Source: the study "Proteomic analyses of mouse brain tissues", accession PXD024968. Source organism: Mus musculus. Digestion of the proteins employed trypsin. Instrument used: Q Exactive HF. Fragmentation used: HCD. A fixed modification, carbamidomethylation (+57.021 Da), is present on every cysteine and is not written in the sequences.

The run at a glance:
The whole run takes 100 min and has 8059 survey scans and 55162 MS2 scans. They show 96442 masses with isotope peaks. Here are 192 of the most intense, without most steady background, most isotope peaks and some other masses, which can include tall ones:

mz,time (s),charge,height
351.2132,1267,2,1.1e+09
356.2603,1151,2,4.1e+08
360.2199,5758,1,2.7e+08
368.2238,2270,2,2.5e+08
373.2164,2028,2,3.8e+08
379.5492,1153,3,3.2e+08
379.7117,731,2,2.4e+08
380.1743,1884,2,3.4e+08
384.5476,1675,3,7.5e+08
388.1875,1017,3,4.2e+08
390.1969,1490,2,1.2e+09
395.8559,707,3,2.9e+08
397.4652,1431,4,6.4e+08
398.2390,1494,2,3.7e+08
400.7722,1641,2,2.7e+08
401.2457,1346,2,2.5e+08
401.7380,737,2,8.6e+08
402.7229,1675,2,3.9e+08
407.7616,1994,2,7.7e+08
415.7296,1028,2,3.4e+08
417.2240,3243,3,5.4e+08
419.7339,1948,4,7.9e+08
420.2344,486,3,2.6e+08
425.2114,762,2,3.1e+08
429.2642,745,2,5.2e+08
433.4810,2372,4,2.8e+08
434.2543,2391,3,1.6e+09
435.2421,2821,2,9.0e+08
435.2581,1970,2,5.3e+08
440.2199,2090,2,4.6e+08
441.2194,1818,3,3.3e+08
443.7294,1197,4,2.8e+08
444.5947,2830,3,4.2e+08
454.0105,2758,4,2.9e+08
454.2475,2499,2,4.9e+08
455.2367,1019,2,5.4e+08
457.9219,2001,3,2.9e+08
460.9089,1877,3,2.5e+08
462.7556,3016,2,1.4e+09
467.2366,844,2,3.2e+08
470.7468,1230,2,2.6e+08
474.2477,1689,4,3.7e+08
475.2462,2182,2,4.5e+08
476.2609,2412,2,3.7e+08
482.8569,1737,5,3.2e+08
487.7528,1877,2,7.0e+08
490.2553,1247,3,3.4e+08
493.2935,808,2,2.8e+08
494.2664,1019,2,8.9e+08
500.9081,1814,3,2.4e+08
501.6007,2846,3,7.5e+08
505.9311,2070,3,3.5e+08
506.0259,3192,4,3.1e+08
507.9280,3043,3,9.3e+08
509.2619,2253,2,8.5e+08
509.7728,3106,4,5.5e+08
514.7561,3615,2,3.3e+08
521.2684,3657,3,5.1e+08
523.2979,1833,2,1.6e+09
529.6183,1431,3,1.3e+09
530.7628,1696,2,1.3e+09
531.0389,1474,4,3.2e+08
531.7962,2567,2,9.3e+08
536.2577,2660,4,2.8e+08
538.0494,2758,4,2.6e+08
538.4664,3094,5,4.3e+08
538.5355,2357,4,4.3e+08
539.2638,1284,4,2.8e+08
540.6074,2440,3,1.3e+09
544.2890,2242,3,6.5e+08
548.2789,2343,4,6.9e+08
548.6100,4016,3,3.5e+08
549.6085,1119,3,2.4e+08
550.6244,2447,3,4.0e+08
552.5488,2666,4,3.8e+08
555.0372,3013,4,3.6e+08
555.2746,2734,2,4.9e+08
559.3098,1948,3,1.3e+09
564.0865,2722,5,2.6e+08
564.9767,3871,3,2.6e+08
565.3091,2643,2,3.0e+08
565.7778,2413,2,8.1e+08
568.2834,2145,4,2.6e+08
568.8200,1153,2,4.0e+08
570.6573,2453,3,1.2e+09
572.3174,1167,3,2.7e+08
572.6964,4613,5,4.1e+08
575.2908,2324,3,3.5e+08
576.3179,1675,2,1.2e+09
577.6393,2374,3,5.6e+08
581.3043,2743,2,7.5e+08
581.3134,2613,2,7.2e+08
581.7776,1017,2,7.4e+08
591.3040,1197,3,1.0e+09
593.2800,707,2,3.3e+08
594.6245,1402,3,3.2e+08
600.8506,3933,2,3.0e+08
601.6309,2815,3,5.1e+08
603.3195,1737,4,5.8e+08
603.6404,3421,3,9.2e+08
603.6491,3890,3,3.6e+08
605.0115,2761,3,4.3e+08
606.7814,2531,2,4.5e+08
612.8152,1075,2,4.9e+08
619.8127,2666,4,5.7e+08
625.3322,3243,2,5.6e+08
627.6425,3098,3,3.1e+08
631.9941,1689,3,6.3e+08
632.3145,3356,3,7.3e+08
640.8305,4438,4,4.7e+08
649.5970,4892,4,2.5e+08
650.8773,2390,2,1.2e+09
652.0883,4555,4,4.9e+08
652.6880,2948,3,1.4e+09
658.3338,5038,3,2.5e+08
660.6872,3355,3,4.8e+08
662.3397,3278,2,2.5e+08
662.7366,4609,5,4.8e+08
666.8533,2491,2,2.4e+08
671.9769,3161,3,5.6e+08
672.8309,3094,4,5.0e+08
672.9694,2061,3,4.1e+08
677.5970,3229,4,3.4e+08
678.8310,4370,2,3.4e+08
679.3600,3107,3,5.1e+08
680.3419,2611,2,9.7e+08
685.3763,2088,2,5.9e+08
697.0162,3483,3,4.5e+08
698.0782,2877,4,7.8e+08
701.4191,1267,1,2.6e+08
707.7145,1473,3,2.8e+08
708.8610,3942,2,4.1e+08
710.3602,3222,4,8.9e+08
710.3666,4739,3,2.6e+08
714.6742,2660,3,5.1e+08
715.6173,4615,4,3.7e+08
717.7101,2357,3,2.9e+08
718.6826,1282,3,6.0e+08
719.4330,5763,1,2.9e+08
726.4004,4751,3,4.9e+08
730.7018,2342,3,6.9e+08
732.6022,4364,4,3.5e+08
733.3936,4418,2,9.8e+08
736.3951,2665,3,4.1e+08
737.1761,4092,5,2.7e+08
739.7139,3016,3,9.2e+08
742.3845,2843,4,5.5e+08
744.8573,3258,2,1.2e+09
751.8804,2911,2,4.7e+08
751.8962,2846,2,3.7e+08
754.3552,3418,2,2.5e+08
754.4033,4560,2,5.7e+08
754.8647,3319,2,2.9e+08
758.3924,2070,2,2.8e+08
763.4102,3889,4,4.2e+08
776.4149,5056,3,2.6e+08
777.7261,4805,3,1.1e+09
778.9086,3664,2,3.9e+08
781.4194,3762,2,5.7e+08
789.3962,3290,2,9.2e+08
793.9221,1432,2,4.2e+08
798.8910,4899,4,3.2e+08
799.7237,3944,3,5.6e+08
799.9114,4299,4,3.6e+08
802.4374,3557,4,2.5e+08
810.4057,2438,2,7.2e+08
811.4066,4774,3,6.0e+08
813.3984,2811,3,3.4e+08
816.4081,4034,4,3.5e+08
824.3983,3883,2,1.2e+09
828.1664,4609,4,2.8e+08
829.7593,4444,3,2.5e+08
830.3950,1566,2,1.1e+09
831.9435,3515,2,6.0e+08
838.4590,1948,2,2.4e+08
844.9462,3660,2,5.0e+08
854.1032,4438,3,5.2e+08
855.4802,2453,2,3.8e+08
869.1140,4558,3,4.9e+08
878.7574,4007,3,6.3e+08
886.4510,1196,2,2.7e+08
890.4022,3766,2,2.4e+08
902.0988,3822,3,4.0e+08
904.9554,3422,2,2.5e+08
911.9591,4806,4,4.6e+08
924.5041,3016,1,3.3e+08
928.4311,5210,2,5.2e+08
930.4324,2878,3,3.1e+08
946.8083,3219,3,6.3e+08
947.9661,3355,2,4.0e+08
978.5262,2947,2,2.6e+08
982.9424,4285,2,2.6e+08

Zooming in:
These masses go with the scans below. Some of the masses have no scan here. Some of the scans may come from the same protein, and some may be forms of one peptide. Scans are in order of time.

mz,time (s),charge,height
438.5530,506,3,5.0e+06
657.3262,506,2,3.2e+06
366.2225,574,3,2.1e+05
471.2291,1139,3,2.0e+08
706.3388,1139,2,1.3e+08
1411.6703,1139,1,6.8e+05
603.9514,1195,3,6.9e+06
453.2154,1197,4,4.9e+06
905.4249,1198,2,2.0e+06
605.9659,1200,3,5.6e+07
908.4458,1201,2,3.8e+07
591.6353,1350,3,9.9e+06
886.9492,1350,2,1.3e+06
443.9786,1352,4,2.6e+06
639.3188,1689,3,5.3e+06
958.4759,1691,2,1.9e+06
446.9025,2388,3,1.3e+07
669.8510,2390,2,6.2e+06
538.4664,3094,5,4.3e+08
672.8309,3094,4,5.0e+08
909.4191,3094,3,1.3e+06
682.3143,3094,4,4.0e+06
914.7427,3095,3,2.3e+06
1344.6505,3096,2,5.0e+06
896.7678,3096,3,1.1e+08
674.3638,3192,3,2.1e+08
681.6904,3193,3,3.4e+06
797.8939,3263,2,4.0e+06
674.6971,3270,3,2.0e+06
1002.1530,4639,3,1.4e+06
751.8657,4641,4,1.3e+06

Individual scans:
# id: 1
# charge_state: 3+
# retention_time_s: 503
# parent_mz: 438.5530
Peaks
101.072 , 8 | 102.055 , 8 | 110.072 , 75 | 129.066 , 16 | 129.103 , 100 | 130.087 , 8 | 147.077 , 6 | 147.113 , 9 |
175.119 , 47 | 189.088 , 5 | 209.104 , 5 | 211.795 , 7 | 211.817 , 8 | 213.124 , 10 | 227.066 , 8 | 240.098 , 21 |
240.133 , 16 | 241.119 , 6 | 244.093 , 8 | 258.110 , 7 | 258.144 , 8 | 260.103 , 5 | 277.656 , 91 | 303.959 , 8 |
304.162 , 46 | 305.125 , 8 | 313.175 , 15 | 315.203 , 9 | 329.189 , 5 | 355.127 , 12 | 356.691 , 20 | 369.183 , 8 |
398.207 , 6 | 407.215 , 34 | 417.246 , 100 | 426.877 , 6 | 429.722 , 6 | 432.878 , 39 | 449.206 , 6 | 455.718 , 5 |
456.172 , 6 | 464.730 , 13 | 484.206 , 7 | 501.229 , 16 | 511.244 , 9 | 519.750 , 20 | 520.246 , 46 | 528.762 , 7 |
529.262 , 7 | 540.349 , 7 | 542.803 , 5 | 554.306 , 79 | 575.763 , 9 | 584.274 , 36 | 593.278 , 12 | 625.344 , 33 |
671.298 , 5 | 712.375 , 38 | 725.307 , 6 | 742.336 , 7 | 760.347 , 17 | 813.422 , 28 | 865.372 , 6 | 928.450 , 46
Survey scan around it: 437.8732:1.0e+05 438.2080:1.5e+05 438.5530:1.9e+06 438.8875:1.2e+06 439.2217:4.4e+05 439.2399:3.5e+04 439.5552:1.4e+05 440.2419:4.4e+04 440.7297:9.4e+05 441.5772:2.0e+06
Fragment ions:
101.072: Imm-Q
102.055: Imm-E
110.072: Imm-H
175.119: y1
189.088: internal TS
209.104: internal AH
240.098: internal EQ-H2O
240.133: b2-H2O
241.119: b2-NH3
244.093: internal QD
258.110: internal EQ
258.144: b2
277.656: y4++
304.162: y2
313.175: y5++
356.691: y6++
398.207: y7-H2O++
407.215: y7++
417.246: y3
432.878: prec-NH3+++
449.206: b8++
455.718: y8-H2O++
464.730: y8++
484.206: b4-NH3
501.229: b4
519.750: y9-H2O++
520.246: y9-NH3++
528.762: y9++
529.262: y9++ M+1
554.306: y4
584.274: b5-H2O
593.278: y10++
625.344: y5
671.298: b6-H2O
712.375: y6
742.336: b7-H2O
760.347: b7
813.422: y7
928.450: y8
Ranked matches: {"KEQDTSAHLER": 0.99}

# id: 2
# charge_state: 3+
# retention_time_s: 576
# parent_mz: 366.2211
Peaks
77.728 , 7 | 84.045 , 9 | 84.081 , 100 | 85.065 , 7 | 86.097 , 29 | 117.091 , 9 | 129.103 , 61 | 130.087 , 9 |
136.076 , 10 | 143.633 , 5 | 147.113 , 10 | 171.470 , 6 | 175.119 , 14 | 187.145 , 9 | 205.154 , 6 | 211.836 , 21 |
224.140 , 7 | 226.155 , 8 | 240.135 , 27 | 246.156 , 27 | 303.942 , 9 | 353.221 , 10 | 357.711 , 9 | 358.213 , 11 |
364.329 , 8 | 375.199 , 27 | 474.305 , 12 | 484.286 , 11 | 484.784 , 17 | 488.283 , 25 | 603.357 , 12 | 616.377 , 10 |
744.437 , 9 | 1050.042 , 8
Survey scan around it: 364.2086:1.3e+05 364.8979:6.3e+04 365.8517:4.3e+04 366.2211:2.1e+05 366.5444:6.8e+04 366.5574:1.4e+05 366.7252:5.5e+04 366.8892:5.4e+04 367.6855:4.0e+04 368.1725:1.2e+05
Fragment ions:
84.045: Imm-E-H2O
84.081: Imm-K-NH3
86.097: Imm-L/I
175.119: y1
240.135: b2
246.156: y2
353.221: b3
375.199: y3
484.784: y8++
488.283: y4
616.377: y5
744.437: y6
Ranked matches: {"KQ[Ammonia-loss]IQKLEAR": 0.35, "KQ[Ammonia-loss]LQKLEAR": 0.35}

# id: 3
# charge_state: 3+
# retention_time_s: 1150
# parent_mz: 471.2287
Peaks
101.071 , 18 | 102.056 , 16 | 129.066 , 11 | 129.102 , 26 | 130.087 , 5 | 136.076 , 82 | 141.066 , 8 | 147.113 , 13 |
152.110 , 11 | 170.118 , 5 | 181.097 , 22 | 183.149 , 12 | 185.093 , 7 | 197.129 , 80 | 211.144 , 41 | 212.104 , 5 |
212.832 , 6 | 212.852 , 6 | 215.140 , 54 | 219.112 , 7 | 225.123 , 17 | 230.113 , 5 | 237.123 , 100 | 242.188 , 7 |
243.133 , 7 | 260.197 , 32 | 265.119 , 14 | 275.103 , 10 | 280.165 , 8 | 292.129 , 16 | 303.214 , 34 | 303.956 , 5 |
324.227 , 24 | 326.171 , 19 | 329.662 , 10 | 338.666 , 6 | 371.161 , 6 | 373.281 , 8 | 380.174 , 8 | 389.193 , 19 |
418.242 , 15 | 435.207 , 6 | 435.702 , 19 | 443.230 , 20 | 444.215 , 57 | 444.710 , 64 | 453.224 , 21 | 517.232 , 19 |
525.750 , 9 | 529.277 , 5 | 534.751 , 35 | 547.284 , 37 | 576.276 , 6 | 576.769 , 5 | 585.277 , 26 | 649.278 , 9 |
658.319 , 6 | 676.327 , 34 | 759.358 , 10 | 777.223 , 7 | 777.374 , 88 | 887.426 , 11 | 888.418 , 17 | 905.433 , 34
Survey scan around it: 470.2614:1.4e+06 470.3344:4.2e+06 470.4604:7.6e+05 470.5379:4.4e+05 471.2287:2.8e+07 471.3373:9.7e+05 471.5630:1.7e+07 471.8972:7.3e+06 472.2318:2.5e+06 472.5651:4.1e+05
Fragment ions:
101.071: Imm-Q
102.056: a1
129.102: y1-H2O
130.087: y1-NH3
136.076: Imm-Y
147.113: y1
152.110: y2++
212.104: internal QT-H2O
215.140: a2
225.123: b2-H2O
230.113: internal QT
237.123: internal TY-CO
243.133: b2
265.119: internal TY
292.129: internal YQ
303.214: y2
326.171: b3-H2O
329.662: y5-H2O++
338.666: y5++
389.193: y6++
418.242: y3
444.215: y7-H2O++
444.710: y7-NH3++
453.224: y7++
525.750: y8-H2O++
529.277: y4-H2O
534.751: y8++
547.284: y4
576.276: y9-H2O++
576.769: y9-NH3++
585.277: y9++
658.319: y5-H2O
676.327: y5
759.358: y6-H2O
777.374: y6
887.426: y7-H2O
905.433: y7
Ranked matches: {"ELTYQTEEDRK": 0.99}

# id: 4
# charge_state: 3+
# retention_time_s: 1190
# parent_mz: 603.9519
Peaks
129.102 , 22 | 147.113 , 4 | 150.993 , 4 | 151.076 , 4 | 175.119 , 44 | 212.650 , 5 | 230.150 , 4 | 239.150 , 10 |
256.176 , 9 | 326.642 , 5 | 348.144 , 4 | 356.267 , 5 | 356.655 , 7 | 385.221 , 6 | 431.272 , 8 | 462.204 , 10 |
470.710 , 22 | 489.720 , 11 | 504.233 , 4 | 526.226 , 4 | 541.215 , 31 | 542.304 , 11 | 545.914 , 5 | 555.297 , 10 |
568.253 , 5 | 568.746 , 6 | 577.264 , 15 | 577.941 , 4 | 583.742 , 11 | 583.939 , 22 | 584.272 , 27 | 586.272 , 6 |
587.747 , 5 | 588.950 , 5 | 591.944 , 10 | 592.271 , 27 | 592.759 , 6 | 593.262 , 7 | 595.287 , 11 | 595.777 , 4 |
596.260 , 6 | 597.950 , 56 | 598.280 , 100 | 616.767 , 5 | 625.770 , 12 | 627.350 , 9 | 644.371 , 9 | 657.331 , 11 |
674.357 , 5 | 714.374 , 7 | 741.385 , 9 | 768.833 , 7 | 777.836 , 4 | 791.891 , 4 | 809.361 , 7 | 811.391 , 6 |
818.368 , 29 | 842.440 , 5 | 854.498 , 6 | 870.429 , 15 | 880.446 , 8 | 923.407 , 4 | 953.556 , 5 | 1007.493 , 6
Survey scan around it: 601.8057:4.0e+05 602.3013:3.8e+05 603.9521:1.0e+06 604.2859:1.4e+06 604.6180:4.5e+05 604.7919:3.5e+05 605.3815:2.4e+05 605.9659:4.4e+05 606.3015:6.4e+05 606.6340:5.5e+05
Fragment ions:
175.119: y1
239.150: b2-NH3
256.176: b2
385.221: b3
431.272: y3
462.204: y7-NH3++
470.710: y7++
526.226: y8-H2O++
542.304: y4-H2O
568.746: b9++
583.742: y9-NH3++
597.950: prec-H2O+++
598.280: prec-NH3+++
616.767: b10-H2O++
625.770: b10++
627.350: b5
657.331: y5-NH3
674.357: y5
741.385: b6
768.833: y12-H2O++
777.836: y12++
809.361: b13-H2O++
818.368: b13++
842.440: a7
870.429: b7
Ranked matches: {"VRELENEVENEQKR, carrying a calcium ion in place of two protons (+37.947 Da) at an undetermined site": 0.90}

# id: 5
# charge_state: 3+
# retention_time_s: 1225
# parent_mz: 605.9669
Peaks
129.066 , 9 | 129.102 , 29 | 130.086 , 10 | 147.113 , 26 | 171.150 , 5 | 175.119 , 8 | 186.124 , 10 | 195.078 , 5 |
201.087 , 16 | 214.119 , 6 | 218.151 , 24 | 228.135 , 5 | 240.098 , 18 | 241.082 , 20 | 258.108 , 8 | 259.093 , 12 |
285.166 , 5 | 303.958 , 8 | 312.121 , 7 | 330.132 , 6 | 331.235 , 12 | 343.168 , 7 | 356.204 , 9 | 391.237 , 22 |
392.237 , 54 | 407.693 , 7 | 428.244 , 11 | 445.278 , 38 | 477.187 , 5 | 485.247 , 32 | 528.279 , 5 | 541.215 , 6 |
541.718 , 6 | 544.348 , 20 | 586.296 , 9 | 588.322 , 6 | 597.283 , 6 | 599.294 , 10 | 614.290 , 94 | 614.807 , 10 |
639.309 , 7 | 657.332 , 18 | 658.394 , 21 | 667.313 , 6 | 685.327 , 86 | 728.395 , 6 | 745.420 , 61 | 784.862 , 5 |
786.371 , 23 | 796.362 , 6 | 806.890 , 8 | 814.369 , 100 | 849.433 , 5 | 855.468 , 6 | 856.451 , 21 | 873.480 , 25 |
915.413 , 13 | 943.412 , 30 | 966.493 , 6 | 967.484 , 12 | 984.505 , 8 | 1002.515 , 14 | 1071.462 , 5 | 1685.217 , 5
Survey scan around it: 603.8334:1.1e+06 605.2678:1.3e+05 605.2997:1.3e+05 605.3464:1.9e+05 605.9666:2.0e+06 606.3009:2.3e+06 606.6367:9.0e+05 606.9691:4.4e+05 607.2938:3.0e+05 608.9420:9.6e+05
Fragment ions:
129.102: y1-H2O
130.086: y1-NH3
147.113: y1
186.124: internal NV-CO
201.087: internal AE
214.119: internal NV
218.151: y2
228.135: internal NL
240.098: internal EQ-H2O
241.082: internal EE-H2O
258.108: internal EQ
259.093: internal EE
285.166: b2
312.121: internal AEE-H2O
330.132: internal AEE
331.235: y3
343.168: b6++
356.204: b3
407.693: b7++
445.278: y4
485.247: b4
544.348: y5
586.296: a5
614.290: b5
657.332: a6
658.394: y6
667.313: b6-H2O
685.327: b6
728.395: y7-NH3
745.420: y7
786.371: a7
796.362: b7-H2O
814.369: b7
855.468: y8-H2O
856.451: y8-NH3
873.480: y8
915.413: a8
943.412: b8
984.505: y9-H2O
1002.515: y9
1071.462: b9
Ranked matches: {"RQAEEAEEQSNVNLAK": 0.99}

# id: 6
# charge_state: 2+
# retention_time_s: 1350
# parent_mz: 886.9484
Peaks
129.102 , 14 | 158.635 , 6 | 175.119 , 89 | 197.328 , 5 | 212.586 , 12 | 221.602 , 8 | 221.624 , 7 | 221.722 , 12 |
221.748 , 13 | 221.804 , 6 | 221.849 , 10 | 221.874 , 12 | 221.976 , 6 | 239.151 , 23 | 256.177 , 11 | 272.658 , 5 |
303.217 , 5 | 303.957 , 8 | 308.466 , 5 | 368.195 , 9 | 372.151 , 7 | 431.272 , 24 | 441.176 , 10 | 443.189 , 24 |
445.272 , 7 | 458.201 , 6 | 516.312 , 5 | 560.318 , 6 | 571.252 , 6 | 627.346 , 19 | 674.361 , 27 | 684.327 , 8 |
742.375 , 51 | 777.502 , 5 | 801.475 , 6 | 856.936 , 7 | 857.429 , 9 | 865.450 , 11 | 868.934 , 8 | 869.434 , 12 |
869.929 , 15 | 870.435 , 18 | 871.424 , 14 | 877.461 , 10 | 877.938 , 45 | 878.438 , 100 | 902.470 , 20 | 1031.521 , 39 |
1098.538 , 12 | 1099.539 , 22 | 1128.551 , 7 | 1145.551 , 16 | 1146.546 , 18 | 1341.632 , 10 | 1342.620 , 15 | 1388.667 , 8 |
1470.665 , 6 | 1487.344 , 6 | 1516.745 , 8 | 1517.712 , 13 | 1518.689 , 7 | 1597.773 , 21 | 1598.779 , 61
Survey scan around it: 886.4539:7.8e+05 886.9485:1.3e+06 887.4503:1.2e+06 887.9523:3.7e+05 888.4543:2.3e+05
Against scan 4, this peptide measures about 36.95 Da lighter. Shared peaks include that scan's b2, b5, y1, y3 and y5.
Fragment ions:
175.119: y1
239.151: b2-NH3
256.177: b2
303.217: y2
368.195: b3-NH3
372.151: internal NEQ
431.272: y3
560.318: y4
627.346: b5
674.361: y5
742.375: b6
871.424: b7
877.938: prec-H2O++
878.438: prec-NH3++
902.470: y7
1031.521: y8
1099.539: b9
1146.546: y9
1342.620: b11
1388.667: y11
1470.665: b12
1517.712: y12
1598.779: b13
Ranked matches: {"VRELEN[Deamidated]EVENEQKR": 0.99}

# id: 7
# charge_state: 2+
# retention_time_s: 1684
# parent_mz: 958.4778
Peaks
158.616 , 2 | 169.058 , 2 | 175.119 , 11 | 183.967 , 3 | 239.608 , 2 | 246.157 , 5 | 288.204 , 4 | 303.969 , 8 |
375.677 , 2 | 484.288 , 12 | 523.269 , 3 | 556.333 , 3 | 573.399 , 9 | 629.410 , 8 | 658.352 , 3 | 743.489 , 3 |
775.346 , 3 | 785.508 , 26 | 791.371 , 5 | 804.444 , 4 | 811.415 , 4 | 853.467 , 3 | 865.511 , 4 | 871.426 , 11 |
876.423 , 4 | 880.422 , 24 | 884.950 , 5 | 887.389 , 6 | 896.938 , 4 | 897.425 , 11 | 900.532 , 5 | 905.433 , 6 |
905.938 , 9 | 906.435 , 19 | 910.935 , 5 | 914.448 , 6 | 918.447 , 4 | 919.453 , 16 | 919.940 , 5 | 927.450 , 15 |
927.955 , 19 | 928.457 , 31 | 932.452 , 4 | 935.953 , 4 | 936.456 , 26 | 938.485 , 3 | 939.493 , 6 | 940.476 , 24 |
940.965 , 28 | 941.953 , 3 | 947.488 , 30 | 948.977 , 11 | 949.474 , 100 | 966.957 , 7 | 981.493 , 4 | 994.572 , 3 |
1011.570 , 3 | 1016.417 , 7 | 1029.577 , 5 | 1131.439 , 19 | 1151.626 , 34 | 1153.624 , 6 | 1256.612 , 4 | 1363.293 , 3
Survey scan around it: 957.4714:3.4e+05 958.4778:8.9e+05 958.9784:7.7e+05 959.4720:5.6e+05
Fragment ions:
175.119: y1
288.204: y2
484.288: y4-NH3
629.410: y5
785.508: y6
871.426: b14++
887.389: b7
900.532: y7
949.474: prec-H2O++
1011.570: y8-H2O
1016.417: b8
1029.577: y8
1131.439: b9
Ranked matches: {"ELTYQTEEDRKNVLR, carrying a sodium ion in place of a proton (+21.982 Da) at an undetermined site": 0.40}

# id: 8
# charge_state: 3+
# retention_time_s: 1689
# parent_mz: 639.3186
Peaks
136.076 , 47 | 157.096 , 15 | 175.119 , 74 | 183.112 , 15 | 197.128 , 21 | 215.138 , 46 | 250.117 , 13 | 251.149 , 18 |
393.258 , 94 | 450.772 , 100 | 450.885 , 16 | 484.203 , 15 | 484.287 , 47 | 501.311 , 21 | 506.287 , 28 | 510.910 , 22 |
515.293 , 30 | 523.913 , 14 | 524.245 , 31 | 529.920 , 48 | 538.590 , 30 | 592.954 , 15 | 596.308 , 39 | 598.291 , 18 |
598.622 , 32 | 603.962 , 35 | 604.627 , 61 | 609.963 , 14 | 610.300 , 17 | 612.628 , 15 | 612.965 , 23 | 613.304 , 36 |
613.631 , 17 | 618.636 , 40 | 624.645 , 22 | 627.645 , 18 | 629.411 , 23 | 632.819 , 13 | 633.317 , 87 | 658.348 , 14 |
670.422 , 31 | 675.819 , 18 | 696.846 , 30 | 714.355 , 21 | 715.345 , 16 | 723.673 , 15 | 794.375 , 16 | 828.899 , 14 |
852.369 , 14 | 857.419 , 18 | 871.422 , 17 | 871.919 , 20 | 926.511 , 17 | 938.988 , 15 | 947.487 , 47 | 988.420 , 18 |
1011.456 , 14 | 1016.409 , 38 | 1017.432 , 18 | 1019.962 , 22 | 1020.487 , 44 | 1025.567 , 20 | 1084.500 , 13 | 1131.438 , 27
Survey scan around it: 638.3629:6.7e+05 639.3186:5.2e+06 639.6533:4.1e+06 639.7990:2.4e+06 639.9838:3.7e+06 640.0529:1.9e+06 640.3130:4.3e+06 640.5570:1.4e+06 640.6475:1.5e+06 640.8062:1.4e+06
Fragment ions:
136.076: Imm-Y
175.119: y1
393.258: y6++
450.772: y7++
484.287: y4-NH3
501.311: y4
506.287: y8-H2O++
515.293: y8++
629.411: y5
633.317: prec-H2O+++
871.422: b14++
871.919: b14++ M+1
988.420: a8
1016.409: b8
1131.438: b9
Ranked matches: {"ELTYQTEEDRKNVLR with a sodium ion in place of a proton (+21.982 Da) (unlocalised)": 0.40}

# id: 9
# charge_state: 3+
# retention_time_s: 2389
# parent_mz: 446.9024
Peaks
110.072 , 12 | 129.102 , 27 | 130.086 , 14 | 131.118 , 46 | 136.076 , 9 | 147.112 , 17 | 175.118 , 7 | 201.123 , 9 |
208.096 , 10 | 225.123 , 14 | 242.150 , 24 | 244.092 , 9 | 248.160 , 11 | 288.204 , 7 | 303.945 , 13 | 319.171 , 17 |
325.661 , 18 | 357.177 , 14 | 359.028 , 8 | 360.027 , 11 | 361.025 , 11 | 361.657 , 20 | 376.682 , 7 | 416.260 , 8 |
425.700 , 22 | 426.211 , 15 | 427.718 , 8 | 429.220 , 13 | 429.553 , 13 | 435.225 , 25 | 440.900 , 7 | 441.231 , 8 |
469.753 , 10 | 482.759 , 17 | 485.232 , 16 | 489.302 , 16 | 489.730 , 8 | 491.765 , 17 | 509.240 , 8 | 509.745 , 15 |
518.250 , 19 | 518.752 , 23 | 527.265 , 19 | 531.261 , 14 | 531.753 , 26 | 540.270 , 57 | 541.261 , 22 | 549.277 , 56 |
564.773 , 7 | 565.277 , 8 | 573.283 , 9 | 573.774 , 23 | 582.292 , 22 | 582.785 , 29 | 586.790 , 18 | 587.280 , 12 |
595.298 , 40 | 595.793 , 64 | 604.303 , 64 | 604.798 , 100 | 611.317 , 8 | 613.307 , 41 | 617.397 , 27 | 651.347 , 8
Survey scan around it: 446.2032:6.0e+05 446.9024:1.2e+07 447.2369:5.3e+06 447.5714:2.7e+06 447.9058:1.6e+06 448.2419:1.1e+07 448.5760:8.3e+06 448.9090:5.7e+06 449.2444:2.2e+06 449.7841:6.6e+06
Fragment ions:
129.102: y1-H2O
130.086: y1-NH3
147.112: y1
225.123: b2-NH3
242.150: b2
244.092: internal QD
248.160: y2
357.177: b3
376.682: y6-H2O++
425.700: b7++
435.225: y7++
440.900: prec-H2O+++
441.231: prec-NH3+++
482.759: y8-H2O++
489.302: y4
491.765: y8++
540.270: y9-H2O++
549.277: y9++
604.303: y10-H2O++
604.798: y10-NH3++
613.307: y10++
617.397: y5
Ranked matches: {"LQDLVDKLQTK with a calcium ion in place of two protons (+37.947 Da) (unlocalised)": 0.90}

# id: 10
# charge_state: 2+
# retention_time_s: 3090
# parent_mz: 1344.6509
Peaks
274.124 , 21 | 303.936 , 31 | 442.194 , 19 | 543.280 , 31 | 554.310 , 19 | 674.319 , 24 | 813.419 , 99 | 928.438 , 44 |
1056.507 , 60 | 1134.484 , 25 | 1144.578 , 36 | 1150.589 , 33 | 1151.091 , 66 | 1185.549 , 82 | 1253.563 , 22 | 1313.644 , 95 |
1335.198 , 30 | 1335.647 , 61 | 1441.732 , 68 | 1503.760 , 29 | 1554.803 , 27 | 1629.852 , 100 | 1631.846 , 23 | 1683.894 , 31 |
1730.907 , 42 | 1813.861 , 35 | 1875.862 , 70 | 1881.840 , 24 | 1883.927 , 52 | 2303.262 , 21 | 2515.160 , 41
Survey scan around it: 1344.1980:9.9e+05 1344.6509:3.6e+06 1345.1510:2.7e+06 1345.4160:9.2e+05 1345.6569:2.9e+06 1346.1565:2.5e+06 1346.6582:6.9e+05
Relative to scan 1, the neutral mass is about 1374.65 Da heavier. Shared peaks include that scan's y4, y7 and y8. Shifted by that mass: scan 1's b4 to 1875.862 (b17 here).
Fragment ions:
274.124: internal AAM
543.280: b6
554.310: y4
674.319: b7
813.419: y7
928.438: y8
1056.507: y9
1134.484: b11
1185.549: y10
1313.644: y11
1335.647: prec-H2O++
1441.732: y12
1503.760: b14
1554.803: y13
1683.894: y14
1875.862: b17
1883.927: y16
Ranked matches: {"AITDAAMMAEELKKEQDTSAHLER": 0.99}

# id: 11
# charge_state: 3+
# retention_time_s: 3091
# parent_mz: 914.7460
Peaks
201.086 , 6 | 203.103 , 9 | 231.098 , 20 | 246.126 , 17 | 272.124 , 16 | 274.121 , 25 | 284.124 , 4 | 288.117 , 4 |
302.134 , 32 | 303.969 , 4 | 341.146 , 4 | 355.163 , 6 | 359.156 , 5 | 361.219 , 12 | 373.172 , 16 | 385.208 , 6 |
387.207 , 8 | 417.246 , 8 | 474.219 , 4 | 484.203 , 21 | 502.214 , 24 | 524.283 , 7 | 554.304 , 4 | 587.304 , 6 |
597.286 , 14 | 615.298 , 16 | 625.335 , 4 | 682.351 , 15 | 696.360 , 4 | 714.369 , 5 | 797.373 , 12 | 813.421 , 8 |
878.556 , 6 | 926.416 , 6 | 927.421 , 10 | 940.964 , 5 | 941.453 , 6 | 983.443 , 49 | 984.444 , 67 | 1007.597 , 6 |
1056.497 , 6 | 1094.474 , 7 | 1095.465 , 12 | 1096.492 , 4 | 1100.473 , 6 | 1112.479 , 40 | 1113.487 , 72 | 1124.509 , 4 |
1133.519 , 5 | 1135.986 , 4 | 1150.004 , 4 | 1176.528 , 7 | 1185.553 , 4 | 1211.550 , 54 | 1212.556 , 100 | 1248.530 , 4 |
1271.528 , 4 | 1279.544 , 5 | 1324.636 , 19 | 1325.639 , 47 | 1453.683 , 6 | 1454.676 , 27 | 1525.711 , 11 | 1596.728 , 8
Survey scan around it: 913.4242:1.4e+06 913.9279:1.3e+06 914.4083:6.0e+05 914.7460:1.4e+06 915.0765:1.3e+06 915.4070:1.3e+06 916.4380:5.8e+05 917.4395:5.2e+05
Fragment ions:
417.246: y3
554.304: y4
625.335: y5
813.421: y7
1056.497: y9
1100.473: y18++
1135.986: y19++
1185.553: y10
1211.550: b22-NH3++
1279.544: y22++
Ranked matches: {"AITDAAM[Oxidation]MAEELKKEQDTSAHLER with a calcium ion in place of two protons (+37.947 Da); the site is not settled": 0.20, "AITDAAMM[Oxidation]AEELKKEQDTSAHLER and a calcium ion in place of two protons (+37.947 Da), position not fixed by the fragments": 0.20}

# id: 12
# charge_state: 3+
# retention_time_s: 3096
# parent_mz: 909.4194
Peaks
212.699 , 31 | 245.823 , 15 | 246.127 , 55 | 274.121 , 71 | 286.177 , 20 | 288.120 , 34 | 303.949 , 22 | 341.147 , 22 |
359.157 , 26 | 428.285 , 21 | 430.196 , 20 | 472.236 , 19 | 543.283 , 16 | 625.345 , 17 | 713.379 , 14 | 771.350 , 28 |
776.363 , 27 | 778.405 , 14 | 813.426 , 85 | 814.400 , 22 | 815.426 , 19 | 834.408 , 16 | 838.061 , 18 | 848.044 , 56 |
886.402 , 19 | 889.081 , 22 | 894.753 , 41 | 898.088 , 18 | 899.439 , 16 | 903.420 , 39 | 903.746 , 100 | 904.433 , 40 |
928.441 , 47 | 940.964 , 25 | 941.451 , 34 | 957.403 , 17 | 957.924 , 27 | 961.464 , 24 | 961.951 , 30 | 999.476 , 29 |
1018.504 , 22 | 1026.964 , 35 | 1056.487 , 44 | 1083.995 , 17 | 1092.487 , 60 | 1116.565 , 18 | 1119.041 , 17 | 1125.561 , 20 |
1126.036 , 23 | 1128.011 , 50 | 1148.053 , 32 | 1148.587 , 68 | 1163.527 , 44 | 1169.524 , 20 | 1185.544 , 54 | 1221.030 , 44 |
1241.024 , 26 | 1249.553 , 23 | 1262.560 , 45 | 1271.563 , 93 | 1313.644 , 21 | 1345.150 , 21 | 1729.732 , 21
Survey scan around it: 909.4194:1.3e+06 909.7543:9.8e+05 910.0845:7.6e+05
Against scan 10, this peptide measures about 37.95 Da heavier. Recurring here: scan 10's b6, y7, y8, y9, y10 and y11.
Fragment ions:
274.121: internal AAM
286.177: b3
288.120: internal TDA
359.157: internal TDAA
472.236: b5
543.283: b6
625.345: y5
771.350: b14++
813.426: y7
848.044: y22+++
903.420: prec-H2O+++
903.746: prec-NH3+++
928.441: y8
957.403: b17++
961.464: y16++
1026.964: y17++
1056.487: y9
1083.995: y18-NH3++
1092.487: y18++
1128.011: y19++
1163.527: y20++
1185.544: y10
1221.030: y21++
1262.560: y22-H2O++
1271.563: y22++
1313.644: y11
Ranked matches: {"AITDAAMMAEELKKEQDTSAHLER with a calcium ion in place of two protons (+37.947 Da); the site is not settled": 0.90}

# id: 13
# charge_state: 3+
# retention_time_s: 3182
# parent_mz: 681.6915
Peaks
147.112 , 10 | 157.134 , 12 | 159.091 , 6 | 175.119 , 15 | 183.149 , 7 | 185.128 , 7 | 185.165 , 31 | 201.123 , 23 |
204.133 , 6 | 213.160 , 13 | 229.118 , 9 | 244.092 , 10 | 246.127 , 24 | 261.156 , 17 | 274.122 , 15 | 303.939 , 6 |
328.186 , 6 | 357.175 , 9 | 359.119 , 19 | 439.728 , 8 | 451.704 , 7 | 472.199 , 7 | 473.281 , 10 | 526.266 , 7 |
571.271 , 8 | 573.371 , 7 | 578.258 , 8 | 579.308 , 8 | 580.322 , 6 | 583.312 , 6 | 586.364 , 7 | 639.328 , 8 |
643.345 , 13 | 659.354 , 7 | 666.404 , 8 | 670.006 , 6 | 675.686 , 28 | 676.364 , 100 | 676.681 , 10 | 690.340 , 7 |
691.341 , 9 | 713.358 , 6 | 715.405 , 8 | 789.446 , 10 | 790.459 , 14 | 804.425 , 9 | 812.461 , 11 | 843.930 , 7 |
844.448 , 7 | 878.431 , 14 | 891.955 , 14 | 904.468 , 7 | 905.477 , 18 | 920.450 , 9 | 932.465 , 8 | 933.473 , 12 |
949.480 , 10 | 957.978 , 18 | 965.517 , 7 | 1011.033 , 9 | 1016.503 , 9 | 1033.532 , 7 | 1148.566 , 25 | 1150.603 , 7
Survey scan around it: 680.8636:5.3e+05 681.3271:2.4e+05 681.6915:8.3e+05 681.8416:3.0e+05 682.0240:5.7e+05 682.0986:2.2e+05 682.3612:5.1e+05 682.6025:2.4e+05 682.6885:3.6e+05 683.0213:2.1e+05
Fragment ions:
147.112: y1
201.123: a2
204.133: y2
229.118: b2
261.156: y3
357.175: b3
439.728: b7++
573.371: y6
583.312: y11++
643.345: y17+++
675.686: prec-H2O+++
891.955: b15++
Ranked matches: {"DLQHRLDEAEQLALKGGK with a sodium ion in place of a proton (+21.982 Da); the site is not settled": 0.20, "DLQHRLDEAEQIALKGGK and a sodium ion in place of a proton (+21.982 Da), position not fixed by the fragments": 0.20}

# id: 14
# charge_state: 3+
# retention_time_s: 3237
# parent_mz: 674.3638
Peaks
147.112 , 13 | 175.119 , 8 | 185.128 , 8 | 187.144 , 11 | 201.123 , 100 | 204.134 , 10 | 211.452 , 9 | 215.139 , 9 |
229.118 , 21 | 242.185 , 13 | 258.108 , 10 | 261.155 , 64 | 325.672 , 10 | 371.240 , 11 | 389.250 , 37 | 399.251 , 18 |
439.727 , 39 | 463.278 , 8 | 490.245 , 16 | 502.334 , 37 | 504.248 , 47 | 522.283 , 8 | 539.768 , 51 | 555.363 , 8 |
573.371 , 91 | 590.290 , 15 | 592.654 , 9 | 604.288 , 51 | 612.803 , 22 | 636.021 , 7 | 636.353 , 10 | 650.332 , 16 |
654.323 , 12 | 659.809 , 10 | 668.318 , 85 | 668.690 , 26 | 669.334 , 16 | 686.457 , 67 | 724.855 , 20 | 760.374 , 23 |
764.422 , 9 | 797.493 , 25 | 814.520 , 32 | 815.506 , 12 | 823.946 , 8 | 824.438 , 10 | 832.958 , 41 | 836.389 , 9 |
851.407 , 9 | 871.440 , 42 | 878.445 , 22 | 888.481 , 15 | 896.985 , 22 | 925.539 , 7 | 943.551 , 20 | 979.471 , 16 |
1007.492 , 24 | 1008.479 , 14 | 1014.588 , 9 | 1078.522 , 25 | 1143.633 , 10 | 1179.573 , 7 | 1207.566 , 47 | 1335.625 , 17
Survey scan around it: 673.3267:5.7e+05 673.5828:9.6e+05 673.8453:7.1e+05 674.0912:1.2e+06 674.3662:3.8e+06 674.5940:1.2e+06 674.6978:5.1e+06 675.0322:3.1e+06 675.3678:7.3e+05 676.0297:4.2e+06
Fragment ions:
147.112: y1
185.128: internal LA
201.123: a2
204.134: y2
229.118: b2
242.185: internal LK
258.108: internal EQ
261.155: y3
325.672: b5++
371.240: y4-H2O
389.250: y4
399.251: y8-NH3++
439.727: b7++
463.278: y9-H2O++
502.334: y5
504.248: b8++
539.768: b9++
573.371: y6
604.288: b10++
636.021: y17+++
636.353: y17+++ M+1
650.332: b5
659.809: b11-NH3++
668.318: b11++
668.690: prec-NH3+++
686.457: y7
724.855: b12++
760.374: b13++
764.422: y14++
797.493: y8-NH3
814.520: y8
823.946: y15-H2O++
824.438: y15-NH3++
832.958: y15++
878.445: b7
896.985: y16++
925.539: y9-H2O
943.551: y9
1007.492: b8
1014.588: y10
1078.522: b9
1143.633: y11
1179.573: a10
1207.566: b10
1335.625: b11
Ranked matches: {"DLQHRLDEAEQLALKGGK": 0.50, "DLQHRLDEAEQIALKGGK": 0.50}

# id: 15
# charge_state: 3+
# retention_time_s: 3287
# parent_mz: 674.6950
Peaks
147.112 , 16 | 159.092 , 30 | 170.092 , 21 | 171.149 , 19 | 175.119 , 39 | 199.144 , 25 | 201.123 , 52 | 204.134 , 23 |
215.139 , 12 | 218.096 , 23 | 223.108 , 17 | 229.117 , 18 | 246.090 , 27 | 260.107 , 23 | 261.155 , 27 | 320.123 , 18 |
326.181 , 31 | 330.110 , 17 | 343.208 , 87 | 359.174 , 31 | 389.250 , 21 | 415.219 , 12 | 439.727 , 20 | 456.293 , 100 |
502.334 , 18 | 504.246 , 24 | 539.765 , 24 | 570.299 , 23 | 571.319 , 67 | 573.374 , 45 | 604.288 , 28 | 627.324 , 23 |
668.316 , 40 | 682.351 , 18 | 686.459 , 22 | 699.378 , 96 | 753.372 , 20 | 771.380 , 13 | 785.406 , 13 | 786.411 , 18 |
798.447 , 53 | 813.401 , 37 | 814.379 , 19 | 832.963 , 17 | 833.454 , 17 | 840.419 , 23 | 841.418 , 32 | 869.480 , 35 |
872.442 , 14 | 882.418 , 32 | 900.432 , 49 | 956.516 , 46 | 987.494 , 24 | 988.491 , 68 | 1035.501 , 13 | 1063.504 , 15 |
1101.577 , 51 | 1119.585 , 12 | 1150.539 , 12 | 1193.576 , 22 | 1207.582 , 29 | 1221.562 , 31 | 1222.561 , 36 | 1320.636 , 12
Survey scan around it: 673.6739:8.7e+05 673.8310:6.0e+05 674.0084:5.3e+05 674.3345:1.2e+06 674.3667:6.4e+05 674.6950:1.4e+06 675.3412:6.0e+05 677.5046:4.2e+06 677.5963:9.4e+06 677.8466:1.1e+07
Fragment ions:
147.112: y1
201.123: a2
204.134: y2
229.117: b2
261.155: y3
389.250: y4
439.727: b7++
502.334: y5
504.246: b8++
539.765: b9++
573.374: y6
604.288: b10++
668.316: b11++
686.459: y7
832.963: y15++
872.442: b15-NH3++
1207.582: b10
Ranked matches: {"DLQHRLDEAEQLALKGGK selected as M+1": 0.90}

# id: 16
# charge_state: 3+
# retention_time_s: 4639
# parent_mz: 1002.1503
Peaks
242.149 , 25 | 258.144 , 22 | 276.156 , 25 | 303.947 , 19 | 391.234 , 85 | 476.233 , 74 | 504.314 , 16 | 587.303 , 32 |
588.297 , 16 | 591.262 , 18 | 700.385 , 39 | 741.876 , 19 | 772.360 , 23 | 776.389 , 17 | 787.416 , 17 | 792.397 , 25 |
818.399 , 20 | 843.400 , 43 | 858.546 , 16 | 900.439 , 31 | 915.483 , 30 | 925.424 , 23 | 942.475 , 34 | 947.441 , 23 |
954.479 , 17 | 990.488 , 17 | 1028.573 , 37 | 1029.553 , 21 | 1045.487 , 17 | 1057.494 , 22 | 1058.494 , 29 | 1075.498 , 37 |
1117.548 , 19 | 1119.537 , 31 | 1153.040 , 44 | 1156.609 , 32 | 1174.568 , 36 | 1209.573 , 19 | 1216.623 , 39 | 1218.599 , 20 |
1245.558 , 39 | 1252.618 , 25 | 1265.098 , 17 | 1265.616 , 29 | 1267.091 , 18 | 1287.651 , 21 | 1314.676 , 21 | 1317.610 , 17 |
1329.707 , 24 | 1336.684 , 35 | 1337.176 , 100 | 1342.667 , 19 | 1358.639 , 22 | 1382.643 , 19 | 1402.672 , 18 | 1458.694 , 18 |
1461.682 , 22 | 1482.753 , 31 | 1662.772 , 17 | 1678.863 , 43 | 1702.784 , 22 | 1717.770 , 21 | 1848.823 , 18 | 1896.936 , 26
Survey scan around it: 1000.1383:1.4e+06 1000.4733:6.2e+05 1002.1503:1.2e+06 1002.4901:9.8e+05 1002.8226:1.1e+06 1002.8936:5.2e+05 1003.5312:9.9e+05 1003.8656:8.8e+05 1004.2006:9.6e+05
Fragment ions:
242.149: internal QI
258.144: y2-H2O
276.156: y2
476.233: y4
587.303: b5
591.262: y5
700.385: b6
787.416: b7
818.399: y7
915.483: b8
947.441: y8
1028.573: b9
1045.487: y18++
1057.494: y9-H2O
1058.494: y9-H2O M+1
1075.498: y9
1153.040: y20++
1156.609: b10
1174.568: y10
1209.573: y21++
1265.098: b22++
1267.091: y22++
1287.651: y11
1317.610: y23++
1342.667: b12
1402.672: y12
1662.772: y14
1717.770: b15
1848.823: y16
Ranked matches: {"KLETDISQIQGEMEDIVQEARN[Deamidated]AEEK": 0.98}

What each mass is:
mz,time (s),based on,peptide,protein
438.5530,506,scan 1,KEQDTSAHLER,Myh4 (or a close relative)
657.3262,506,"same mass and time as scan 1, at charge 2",KEQDTSAHLER,Myh4 (or a close relative)
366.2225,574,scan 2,KQ[Ammonia-loss]IQKLEAR (only a guess),"Myh4 (or a close relative), if the peptide is right"
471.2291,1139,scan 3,ELTYQTEEDRK,Myh4 (or a close relative)
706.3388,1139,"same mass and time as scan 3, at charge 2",ELTYQTEEDRK,Myh4 (or a close relative)
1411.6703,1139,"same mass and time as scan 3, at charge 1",ELTYQTEEDRK,Myh4 (or a close relative)
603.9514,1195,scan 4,"VRELENEVENEQKR and a calcium ion in place of two protons (+37.947 Da), position not fixed by the fragments",Myh4
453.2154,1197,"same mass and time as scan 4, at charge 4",VRELENEVENEQKR with a calcium ion in place of two protons (+37.947 Da); the site is not settled,Myh4
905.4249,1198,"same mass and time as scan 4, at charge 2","VRELENEVENEQKR and a calcium ion in place of two protons (+37.947 Da), position not fixed by the fragments",Myh4
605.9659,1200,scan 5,RQAEEAEEQSNVNLAK,Myh4 (or a close relative)
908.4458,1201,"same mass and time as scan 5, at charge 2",RQAEEAEEQSNVNLAK,Myh4 (or a close relative)
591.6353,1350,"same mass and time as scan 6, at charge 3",VRELEN[Deamidated]EVENEQKR,Myh4
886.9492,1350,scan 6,VRELEN[Deamidated]EVENEQKR,Myh4
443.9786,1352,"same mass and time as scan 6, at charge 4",VRELEN[Deamidated]EVENEQKR,Myh4
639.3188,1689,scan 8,"ELTYQTEEDRKNVLR plus a sodium ion in place of a proton (+21.982 Da), site not determined (only a guess)","Myh4 (or a close relative), if the peptide is right"
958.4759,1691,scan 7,"ELTYQTEEDRKNVLR and a sodium ion in place of a proton (+21.982 Da), position not fixed by the fragments (only a guess)","Myh4 (or a close relative), if the peptide is right"
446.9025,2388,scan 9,LQDLVDKLQTK with a calcium ion in place of two protons (+37.947 Da); the site is not settled,Myh4
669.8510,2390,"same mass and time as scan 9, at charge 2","LQDLVDKLQTK plus a calcium ion in place of two protons (+37.947 Da), site not determined",Myh4
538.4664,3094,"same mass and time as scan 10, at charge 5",AITDAAMMAEELKKEQDTSAHLER,Myh4 (or a close relative)
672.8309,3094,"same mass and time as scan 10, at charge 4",AITDAAMMAEELKKEQDTSAHLER,Myh4 (or a close relative)
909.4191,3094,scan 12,AITDAAMMAEELKKEQDTSAHLER with a calcium ion in place of two protons (+37.947 Da) (unlocalised),Myh4 (or a close relative)
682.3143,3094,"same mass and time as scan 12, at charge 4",AITDAAMMAEELKKEQDTSAHLER with a calcium ion in place of two protons (+37.947 Da); the site is not settled,Myh4 (or a close relative)
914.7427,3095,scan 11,AITDAAM[Oxidation]MAEELKKEQDTSAHLER with a calcium ion in place of two protons (+37.947 Da) (unlocalised) (only a guess),"Myh4 (or a close relative), if the peptide is right"
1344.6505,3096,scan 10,AITDAAMMAEELKKEQDTSAHLER,Myh4 (or a close relative)
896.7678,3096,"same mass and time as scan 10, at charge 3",AITDAAMMAEELKKEQDTSAHLER,Myh4 (or a close relative)
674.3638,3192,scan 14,DLQHRLDEAEQLALKGGK (I or L uncertain),Myh4 (or a close relative)
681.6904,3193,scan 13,DLQHRLDEAEQLALKGGK + a sodium ion in place of a proton (+21.982 Da) (site open) (only a guess),"Myh4 (or a close relative), if the peptide is right"
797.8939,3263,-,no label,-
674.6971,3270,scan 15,DLQHRLDEAEQLALKGGK selected as M+1,Myh4 (or a close relative)
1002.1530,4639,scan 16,KLETDISQIQGEMEDIVQEARN[Deamidated]AEEK,Myh4 (or a close relative)
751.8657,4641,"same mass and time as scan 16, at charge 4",KLETDISQIQGEMEDIVQEARN[Deamidated]AEEK,Myh4 (or a close relative)

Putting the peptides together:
- Scans 1, 3, 4, 5, 6, 9, 10, 12, 14, 15 and 16: 8 peptides of Myosin-4 (Myh4, Q5SX39). These scans cover residues 1733-1758, 1762-1785, 1796-1813, 1823-1836, 1853-1863, 1868-1878 and 1884-1899 of its 1939 residues. 6 of the peptides could also come from a close relative. Scans 2, 7, 8, 11 and 13 may belong here too.